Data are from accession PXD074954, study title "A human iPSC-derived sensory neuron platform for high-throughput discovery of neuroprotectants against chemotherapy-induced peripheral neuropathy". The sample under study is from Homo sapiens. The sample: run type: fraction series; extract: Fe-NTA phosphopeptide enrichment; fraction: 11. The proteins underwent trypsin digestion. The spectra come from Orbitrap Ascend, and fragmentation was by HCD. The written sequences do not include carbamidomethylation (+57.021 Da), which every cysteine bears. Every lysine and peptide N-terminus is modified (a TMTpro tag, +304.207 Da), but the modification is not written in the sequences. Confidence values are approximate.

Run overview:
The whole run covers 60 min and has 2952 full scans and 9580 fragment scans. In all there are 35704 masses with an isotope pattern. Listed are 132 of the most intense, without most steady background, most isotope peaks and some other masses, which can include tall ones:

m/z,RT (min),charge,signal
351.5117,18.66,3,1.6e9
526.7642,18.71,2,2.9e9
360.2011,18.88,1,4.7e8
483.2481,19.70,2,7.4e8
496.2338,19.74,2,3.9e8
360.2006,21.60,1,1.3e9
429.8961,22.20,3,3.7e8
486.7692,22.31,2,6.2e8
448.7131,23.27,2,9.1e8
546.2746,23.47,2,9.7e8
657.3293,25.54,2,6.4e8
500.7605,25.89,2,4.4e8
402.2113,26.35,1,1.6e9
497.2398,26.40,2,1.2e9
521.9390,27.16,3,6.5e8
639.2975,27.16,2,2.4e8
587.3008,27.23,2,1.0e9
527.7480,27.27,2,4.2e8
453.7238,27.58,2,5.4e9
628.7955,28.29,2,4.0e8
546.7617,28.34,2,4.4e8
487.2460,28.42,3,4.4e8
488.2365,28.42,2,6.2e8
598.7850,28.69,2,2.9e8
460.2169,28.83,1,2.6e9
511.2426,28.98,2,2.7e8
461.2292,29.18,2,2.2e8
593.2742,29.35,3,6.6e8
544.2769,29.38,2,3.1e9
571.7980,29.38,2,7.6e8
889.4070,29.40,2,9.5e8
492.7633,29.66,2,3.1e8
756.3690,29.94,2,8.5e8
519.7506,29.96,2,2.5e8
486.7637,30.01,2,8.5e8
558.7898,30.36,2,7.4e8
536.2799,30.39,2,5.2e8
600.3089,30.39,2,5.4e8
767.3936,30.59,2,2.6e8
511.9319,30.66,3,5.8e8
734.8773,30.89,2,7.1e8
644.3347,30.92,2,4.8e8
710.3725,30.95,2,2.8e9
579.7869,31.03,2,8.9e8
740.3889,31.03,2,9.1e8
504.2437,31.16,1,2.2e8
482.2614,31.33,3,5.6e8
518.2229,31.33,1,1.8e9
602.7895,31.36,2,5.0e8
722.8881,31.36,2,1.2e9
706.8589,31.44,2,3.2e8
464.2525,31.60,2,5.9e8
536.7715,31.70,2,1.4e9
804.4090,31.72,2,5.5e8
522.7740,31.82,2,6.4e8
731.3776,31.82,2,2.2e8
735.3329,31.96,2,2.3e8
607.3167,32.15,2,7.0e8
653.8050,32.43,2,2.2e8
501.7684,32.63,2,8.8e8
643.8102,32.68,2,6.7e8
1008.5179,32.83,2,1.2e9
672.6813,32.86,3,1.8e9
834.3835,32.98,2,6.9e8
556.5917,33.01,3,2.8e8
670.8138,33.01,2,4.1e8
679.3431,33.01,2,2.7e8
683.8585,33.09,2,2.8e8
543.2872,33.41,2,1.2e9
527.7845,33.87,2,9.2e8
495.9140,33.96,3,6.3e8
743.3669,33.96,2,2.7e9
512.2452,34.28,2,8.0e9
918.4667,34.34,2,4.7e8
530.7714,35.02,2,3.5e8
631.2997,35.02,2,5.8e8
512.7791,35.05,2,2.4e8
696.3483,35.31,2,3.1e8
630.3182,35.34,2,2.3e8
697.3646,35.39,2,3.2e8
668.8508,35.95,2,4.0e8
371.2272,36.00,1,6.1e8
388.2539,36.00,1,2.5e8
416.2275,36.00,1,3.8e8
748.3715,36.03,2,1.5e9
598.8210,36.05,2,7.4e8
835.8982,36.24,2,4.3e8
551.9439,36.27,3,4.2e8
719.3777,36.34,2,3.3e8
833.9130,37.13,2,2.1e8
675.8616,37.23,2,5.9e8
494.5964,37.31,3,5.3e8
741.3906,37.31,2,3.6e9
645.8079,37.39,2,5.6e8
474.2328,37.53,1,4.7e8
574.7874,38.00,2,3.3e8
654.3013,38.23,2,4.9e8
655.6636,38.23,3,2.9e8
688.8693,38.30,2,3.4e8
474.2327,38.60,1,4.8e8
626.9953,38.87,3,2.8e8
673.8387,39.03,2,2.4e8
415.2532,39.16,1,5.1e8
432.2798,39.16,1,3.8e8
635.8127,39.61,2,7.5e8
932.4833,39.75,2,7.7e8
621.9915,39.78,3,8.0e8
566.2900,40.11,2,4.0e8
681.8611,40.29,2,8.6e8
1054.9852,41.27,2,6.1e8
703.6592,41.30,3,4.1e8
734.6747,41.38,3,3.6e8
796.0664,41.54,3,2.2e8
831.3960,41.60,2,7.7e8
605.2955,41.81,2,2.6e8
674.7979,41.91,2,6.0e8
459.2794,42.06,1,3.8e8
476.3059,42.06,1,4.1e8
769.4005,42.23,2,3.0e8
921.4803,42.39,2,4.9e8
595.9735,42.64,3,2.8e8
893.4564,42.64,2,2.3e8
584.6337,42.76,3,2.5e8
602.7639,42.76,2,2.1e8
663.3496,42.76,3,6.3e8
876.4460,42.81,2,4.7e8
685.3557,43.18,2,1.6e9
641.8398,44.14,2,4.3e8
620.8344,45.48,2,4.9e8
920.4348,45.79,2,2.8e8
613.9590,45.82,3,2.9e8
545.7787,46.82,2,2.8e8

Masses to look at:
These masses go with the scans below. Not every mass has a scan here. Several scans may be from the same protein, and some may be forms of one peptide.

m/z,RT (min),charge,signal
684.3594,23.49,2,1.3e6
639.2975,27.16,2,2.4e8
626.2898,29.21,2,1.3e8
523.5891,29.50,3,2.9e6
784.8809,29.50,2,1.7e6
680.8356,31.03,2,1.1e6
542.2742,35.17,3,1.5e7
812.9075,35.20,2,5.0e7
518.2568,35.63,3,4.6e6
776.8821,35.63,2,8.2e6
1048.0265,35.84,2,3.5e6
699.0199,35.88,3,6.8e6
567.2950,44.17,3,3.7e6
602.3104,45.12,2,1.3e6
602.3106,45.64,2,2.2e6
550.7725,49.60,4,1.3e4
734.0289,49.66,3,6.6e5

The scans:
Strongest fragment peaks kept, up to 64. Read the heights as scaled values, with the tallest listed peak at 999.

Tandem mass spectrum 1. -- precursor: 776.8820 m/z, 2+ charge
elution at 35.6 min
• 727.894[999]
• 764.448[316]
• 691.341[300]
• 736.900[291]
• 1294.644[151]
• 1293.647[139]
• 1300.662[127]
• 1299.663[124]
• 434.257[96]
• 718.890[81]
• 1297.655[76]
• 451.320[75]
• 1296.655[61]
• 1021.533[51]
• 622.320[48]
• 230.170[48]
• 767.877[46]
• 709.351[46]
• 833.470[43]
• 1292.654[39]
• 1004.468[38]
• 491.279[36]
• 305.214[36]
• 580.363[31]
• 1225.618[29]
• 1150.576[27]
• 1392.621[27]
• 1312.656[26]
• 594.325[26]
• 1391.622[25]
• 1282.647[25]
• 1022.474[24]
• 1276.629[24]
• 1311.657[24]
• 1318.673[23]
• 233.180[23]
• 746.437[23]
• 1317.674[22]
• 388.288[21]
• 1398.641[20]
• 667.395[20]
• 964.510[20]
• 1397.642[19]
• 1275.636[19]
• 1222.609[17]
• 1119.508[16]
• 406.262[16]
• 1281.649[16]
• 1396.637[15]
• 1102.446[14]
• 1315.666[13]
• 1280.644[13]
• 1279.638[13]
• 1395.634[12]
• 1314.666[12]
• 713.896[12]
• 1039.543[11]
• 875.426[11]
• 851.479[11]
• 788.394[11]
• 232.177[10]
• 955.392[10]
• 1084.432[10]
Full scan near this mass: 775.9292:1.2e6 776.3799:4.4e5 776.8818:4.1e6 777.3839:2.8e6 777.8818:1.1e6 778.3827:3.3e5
What it could be:
  EGMS(ph)PSEK 0.99
Source protein: TRAF2 and NCK-interacting protein kinase (TNIK, Q9UKE5)
Explained peaks:
305.214 → intact tag
406.262 → a1
434.257 → b1
451.320 → y1
491.279 → b2
580.363 → y2
594.325 → a3
622.320 → b3
667.395 → y3
691.341 → b4-H3PO4
727.894 → parent-H3PO4++
746.437 → y4-H2O
764.448 → y4
767.877 → parent-H2O++
788.394 → b5-H3PO4
833.470 → y5-H3PO4
875.426 → b6-H3PO4
955.392 → b6-H2O
964.510 → y6-H3PO4
1004.468 → b7-H3PO4
1021.533 → y7-H3PO4
1084.432 → b7-H2O
1102.446 → b7
1119.508 → y7

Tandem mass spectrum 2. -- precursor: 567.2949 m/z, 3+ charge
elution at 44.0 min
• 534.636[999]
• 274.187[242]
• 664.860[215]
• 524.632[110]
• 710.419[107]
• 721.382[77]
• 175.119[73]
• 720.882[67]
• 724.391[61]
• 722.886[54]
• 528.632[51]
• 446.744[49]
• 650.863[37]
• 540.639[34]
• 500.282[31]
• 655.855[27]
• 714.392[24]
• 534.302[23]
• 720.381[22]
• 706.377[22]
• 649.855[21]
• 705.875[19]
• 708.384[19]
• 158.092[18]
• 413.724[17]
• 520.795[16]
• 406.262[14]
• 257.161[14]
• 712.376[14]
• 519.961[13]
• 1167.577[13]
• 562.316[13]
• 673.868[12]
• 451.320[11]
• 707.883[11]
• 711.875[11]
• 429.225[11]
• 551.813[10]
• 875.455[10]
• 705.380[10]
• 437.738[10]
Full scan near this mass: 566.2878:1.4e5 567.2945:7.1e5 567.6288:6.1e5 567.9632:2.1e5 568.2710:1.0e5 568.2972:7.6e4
What it could be:
  TSS(ph)SSRPLPEVR 0.45
  TS(ph)SSSRPLPEVR 0.45
The fragments leave the site open.
Source protein: SH3 and PX domain-containing protein 2B (SH3PXD2B, A1X283)
Explained peaks, assuming the first:
158.092 → y1-NH3
175.119 → y1
257.161 → y2-NH3
274.187 → y2
406.262 → b1
446.744 → b6-H3PO4++
500.282 → y4
520.795 → y9++
534.636 → parent-H3PO4+++
551.813 → b8-H3PO4++
562.316 → b3-H3PO4
664.860 → b10-H3PO4++
710.419 → y6
714.392 → b11-H3PO4++

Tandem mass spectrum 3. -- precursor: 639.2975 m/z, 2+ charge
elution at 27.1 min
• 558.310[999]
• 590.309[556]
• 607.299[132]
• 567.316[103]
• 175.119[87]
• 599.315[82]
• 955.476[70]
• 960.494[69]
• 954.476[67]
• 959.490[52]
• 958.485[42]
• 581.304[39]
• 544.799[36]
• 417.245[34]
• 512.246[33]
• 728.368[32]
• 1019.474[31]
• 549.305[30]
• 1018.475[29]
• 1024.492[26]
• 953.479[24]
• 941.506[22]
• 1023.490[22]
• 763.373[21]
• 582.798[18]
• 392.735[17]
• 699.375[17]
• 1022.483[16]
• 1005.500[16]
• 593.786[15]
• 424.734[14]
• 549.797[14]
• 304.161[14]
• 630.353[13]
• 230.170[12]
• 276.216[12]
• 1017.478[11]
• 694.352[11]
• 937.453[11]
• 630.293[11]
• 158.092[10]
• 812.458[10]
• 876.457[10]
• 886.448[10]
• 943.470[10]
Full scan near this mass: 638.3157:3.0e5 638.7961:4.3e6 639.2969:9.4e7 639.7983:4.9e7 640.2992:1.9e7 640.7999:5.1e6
What it could be:
  M(ox)GANS(ph)LER 0.99
Source protein: Heterogeneous nuclear ribonucleoprotein M (HNRNPM, P52272)
Explained peaks:
158.092 → y1-NH3
175.119 → y1
304.161 → y2
417.245 → y3
590.309 → parent-H3PO4++
607.299 → parent-CH4SO++
630.293 → parent-H2O++
630.353 → b4-CH4SO
694.352 → b4
728.368 → y7-H3PO4
763.373 → b5-H3PO4
876.457 → b6-H3PO4
1005.500 → b7-H3PO4

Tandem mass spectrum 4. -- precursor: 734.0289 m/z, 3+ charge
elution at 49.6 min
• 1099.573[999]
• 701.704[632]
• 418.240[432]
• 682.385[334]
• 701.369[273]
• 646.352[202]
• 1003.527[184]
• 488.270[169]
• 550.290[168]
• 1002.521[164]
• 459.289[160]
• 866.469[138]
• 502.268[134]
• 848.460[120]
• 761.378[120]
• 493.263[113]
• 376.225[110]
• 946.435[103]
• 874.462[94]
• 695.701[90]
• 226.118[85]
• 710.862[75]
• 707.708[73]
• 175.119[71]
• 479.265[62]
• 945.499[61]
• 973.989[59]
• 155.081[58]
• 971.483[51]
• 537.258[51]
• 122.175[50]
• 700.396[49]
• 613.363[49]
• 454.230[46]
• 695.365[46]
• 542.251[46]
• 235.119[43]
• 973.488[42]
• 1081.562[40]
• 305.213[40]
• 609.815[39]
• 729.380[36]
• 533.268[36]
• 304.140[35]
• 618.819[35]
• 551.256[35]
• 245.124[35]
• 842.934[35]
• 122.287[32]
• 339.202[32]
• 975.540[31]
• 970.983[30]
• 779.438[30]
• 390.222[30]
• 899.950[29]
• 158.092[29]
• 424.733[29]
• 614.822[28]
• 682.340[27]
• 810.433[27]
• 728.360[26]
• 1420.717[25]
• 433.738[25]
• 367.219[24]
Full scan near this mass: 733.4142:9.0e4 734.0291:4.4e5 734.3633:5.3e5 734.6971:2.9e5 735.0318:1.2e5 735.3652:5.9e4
What it could be:
  PGPGS(ph)PSHPGALDLDGVSR 0.99
Source protein: SH3 and PX domain-containing protein 2B (SH3PXD2B, A1X283)
Explained peaks:
155.081 → int. GP
158.092 → y1-NH3
175.119 → y1
226.118 → int. PGA
235.119 → int. HP
245.124 → y2-NH3
305.213 → intact tag
339.202 → int. PGAL
418.240 → y4
454.230 → int. PGALD
459.289 → b2
502.268 → b8-H3PO4++
533.268 → y5
542.251 → b8-H2O++
550.290 → y11++
551.256 → b8++
609.815 → y12-H2O++
613.363 → b4
614.822 → b11-H3PO4++
618.819 → y12++
646.352 → y6
682.385 → b5-H3PO4
701.369 → parent-H3PO4+++
701.704 → parent-H3PO4+++ isotope
710.862 → y14++
728.360 → parent-NH3+++
761.378 → y7
779.438 → b6-H3PO4
842.934 → b15-H3PO4++
866.469 → b7-H3PO4
874.462 → y8
945.499 → y9
946.435 → b7-H2O
1002.521 → y10
1003.527 → b8-H3PO4
1081.562 → y11-H2O
1099.573 → y11
1420.717 → y14

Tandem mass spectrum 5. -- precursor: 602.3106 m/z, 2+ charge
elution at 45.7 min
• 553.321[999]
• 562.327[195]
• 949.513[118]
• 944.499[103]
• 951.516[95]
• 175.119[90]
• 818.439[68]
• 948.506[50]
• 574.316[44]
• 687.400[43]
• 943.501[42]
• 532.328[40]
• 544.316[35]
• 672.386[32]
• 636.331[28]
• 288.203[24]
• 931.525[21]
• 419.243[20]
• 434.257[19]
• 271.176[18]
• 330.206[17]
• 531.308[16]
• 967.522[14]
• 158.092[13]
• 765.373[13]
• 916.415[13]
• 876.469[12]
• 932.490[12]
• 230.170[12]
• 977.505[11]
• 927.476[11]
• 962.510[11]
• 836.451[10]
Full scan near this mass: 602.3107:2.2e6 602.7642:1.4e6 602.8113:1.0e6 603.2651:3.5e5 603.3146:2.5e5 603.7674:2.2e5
What it could be:
  EGT(ph)LMIR 0.99
Source protein: TRAF2 and NCK-interacting protein kinase (TNIK, Q9UKE5)
Explained peaks:
158.092 → y1-NH3
175.119 → y1
271.176 → y2-NH3
288.203 → y2
419.243 → y3
434.257 → b1
532.328 → y4
553.321 → parent-H3PO4++
574.316 → b3-H3PO4
672.386 → y6-H3PO4
687.400 → b4-H3PO4
818.439 → b5-H3PO4
916.415 → b5
931.525 → b6-H3PO4

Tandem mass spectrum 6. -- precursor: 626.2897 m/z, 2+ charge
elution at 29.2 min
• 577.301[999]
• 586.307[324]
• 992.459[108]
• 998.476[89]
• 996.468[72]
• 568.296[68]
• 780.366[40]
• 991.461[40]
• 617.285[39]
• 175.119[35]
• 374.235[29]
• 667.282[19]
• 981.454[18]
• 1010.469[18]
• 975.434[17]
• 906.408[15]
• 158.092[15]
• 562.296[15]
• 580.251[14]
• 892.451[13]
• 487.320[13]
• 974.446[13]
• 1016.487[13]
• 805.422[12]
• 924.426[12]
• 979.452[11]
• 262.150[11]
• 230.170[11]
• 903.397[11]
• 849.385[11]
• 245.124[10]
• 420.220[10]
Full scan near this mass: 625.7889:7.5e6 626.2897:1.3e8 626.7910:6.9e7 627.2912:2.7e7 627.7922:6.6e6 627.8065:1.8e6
What it could be:
  S(ph)LSCASSR 0.99
Source protein: Dystrobrevin alpha (DTNA, Q9Y4J8)
Explained peaks:
158.092 → y1-NH3
175.119 → y1
245.124 → y2-NH3
262.150 → y2
420.220 → y4
487.320 → b2-H3PO4
577.301 → parent-H3PO4++
580.251 → y5
617.285 → parent-H2O++
667.282 → y6
780.366 → y7
805.422 → b5-H3PO4
892.451 → b6-H3PO4
903.397 → b5

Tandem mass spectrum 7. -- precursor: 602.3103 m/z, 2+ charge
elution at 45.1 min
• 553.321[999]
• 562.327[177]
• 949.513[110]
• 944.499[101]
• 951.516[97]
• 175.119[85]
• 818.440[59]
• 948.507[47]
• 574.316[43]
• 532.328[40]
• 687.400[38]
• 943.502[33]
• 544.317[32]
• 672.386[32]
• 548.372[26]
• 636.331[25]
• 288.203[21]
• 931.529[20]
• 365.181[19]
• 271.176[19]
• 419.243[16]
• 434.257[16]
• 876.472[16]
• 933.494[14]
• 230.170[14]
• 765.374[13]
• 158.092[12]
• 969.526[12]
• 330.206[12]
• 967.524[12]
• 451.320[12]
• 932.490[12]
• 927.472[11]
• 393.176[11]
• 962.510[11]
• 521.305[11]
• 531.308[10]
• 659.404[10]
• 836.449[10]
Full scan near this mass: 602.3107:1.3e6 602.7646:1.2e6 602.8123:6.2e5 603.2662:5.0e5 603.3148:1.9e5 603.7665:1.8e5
Same precursor as scan 5. Shared peaks include that scan's b1, y1, y2, y3 and y4.
What it could be:
  EGT(ph)LMIR 0.99
Source protein: TRAF2 and NCK-interacting protein kinase (TNIK, Q9UKE5)
Explained peaks:
158.092 → y1-NH3
175.119 → y1
271.176 → y2-NH3
288.203 → y2
419.243 → y3
434.257 → b1
532.328 → y4
553.321 → parent-H3PO4++
574.316 → b3-H3PO4
672.386 → y6-H3PO4
687.400 → b4-H3PO4
818.440 → b5-H3PO4
931.529 → b6-H3PO4

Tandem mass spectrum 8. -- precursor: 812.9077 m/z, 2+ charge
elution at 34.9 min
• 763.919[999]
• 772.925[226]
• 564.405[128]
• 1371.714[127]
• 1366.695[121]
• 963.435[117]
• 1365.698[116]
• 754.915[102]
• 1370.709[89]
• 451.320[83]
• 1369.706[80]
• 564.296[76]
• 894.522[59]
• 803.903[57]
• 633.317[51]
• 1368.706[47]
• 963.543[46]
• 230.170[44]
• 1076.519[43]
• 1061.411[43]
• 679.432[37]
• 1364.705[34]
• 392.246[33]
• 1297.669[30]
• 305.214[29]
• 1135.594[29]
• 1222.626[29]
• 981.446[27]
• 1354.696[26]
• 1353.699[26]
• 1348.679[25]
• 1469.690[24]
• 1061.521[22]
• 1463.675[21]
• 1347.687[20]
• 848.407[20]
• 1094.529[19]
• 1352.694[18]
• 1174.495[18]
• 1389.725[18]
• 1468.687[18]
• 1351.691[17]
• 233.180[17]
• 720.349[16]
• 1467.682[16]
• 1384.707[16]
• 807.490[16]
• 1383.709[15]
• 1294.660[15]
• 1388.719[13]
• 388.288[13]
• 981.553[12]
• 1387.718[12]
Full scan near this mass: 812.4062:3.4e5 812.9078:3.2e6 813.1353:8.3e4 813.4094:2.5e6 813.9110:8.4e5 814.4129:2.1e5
What it could be:
  SGDS(ph)SQDLK 0.98
Source protein: WD repeat-containing protein 81 (WDR81, Q562E7)
Explained peaks:
305.214 → intact tag
392.246 → b1
451.320 → y1
564.296 → b3
564.405 → y2
633.317 → b4-H3PO4
679.432 → y3
720.349 → b5-H3PO4
763.919 → parent-H3PO4++
803.903 → parent-H2O++
807.490 → y4
848.407 → b6-H3PO4
894.522 → y5
963.435 → b7-H3PO4
963.543 → y6-H3PO4
1061.411 → b7
1061.521 → y6
1076.519 → b8-H3PO4
1135.594 → y8-H3PO4
1174.495 → b8

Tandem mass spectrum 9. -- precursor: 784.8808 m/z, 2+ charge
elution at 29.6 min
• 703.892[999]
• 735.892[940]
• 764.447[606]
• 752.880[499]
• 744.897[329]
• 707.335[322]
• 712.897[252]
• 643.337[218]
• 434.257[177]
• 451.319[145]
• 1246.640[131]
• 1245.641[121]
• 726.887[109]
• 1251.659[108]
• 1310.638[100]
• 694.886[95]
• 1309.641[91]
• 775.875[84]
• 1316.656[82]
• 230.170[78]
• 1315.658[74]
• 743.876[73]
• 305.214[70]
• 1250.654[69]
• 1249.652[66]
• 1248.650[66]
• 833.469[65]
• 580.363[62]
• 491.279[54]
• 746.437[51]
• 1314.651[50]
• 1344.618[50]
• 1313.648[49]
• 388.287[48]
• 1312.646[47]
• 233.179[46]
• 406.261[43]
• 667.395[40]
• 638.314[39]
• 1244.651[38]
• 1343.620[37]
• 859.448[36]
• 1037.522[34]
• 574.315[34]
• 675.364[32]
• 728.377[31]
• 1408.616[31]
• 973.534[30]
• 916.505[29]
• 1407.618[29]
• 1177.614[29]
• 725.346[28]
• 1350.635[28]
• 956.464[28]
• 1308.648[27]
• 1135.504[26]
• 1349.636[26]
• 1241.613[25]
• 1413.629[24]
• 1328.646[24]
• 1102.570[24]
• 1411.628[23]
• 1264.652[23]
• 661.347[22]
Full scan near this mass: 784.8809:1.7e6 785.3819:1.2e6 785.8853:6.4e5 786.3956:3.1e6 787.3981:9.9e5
Relative to scan 1, this peptide measures about 16.00 Da heavier. The peaks in common include that scan's b1, b2, y1, y2, y3 and y4. Moved by the same mass: that scan's b3 to 638.314, y7 to 1135.504.
What it could be:
  EGM(ox)S(ph)PSEK 0.99
Source protein: TRAF2 and NCK-interacting protein kinase (TNIK, Q9UKE5)
Explained peaks:
305.214 → intact tag
406.261 → a1
434.257 → b1
451.319 → y1
491.279 → b2
574.315 → b3-CH4SO
580.363 → y2
638.314 → b3
667.395 → y3
707.335 → b4-H3PO4
735.892 → parent-H3PO4++
746.437 → y4-H2O
752.880 → parent-CH4SO++
764.447 → y4
775.875 → parent-H2O++
833.469 → y5-H3PO4
1037.522 → y7-H3PO4
1135.504 → y7

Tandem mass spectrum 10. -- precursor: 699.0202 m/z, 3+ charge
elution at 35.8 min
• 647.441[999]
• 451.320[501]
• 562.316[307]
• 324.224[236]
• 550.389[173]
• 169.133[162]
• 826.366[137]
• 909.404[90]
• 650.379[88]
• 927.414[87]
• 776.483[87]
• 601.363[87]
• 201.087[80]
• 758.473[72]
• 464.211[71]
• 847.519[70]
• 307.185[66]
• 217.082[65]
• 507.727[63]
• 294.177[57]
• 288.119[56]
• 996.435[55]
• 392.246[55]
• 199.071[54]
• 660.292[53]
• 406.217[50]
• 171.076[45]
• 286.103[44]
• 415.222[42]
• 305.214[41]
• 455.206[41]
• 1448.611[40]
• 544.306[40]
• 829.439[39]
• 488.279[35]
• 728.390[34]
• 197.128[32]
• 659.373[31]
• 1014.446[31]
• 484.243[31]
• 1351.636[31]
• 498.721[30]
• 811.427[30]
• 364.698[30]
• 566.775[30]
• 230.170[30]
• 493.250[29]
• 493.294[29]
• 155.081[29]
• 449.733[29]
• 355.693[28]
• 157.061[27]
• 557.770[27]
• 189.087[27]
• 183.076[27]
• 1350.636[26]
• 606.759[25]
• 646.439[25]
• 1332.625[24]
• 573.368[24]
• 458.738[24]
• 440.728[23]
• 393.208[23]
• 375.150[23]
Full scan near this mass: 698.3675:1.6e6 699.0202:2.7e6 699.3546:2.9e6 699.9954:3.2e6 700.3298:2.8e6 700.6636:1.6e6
What it could be:
  STS(ph)PSTSSEAEPVK 0.98
Source protein: Isoform 2 of Serine/threonine-protein kinase MRCK alpha (CDC42BPA, Q5VT25-2)
Explained peaks:
169.133 → int. PV-CO
171.076 → int. ST-H2O
183.076 → int. EA-H2O
189.087 → int. ST
197.128 → int. PV
199.071 → int. SE-H2O
201.087 → int. EA
217.082 → int. SE
288.119 → int. SEA
305.214 → intact tag
324.224 → y3++
375.150 → int. SSEA
392.246 → b1
451.320 → y1
493.294 → b2
550.389 → y2
562.316 → b3-H3PO4
647.441 → y3
659.373 → b4-H3PO4
660.292 → b3
758.473 → y4-H2O
776.483 → y4
826.366 → b5-H2O
847.519 → y5
927.414 → b6-H2O
1014.446 → b7-H2O
1350.636 → b11-H3PO4
1351.636 → b11-H3PO4 isotope
1448.611 → b11

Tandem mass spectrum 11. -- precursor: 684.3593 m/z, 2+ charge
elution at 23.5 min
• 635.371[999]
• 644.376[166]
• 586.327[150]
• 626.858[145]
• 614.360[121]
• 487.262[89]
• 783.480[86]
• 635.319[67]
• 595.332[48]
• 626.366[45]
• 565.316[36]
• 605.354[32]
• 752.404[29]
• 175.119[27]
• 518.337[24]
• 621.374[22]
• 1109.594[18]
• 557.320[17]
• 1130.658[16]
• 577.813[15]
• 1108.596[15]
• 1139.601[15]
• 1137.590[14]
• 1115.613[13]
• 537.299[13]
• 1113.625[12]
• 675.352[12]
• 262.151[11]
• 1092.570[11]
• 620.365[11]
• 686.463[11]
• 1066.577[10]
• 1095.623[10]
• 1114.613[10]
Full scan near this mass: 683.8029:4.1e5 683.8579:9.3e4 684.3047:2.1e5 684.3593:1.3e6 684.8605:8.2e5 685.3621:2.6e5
What it could be:
  GRPVS(ph)PQSR 0.99
Source protein: Protein TANC1 (TANC1, Q9C0D5)
Explained peaks:
175.119 → y1
262.151 → y2
487.262 → y4
518.337 → b2
635.371 → parent-H3PO4++
675.352 → parent-H2O++
752.404 → y7-H3PO4
783.480 → b5-H3PO4
1095.623 → b8-H3PO4

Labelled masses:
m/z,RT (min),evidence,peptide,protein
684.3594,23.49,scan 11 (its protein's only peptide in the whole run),GRPVS(ph)PQSR,TANC1 (rests on one peptide)
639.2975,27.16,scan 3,M(ox)GANS(ph)LER,HNRNPM
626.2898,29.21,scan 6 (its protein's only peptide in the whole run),S(ph)LSCASSR,DTNA (rests on one peptide)
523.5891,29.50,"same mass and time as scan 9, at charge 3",EGM(ox)S(ph)PSEK,TNIK
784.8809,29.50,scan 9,EGM(ox)S(ph)PSEK,TNIK
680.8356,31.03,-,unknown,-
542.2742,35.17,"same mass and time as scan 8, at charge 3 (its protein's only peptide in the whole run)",SGDS(ph)SQDLK,WDR81 (rests on one peptide)
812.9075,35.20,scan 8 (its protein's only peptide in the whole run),SGDS(ph)SQDLK,WDR81 (rests on one peptide)
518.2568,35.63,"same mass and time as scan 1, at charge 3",EGMS(ph)PSEK,TNIK
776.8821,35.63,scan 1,EGMS(ph)PSEK,TNIK
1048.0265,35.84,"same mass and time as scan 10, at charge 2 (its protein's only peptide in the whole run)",STS(ph)PSTSSEAEPVK,CDC42BPA (rests on one peptide)
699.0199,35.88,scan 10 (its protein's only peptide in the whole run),STS(ph)PSTSSEAEPVK,CDC42BPA (rests on one peptide)
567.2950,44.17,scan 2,TSS(ph)SSRPLPEVR (site uncertain),SH3PXD2B
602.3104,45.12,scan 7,EGT(ph)LMIR,TNIK
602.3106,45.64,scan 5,EGT(ph)LMIR,TNIK
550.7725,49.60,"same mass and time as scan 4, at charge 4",PGPGS(ph)PSHPGALDLDGVSR,SH3PXD2B
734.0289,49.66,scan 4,PGPGS(ph)PSHPGALDLDGVSR,SH3PXD2B

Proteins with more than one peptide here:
- Scans 1, 5, 7 and 9: 2 peptides of TRAF2 and NCK-interacting protein kinase (TNIK, Q9UKE5). These scans cover residues 523-530 and 900-906 of its 1360 residues.
- Scans 2 and 4: 2 peptides of SH3 and PX domain-containing protein 2B (SH3PXD2B, A1X283). These scans cover residues 287-305 and 768-779 of its 911 residues.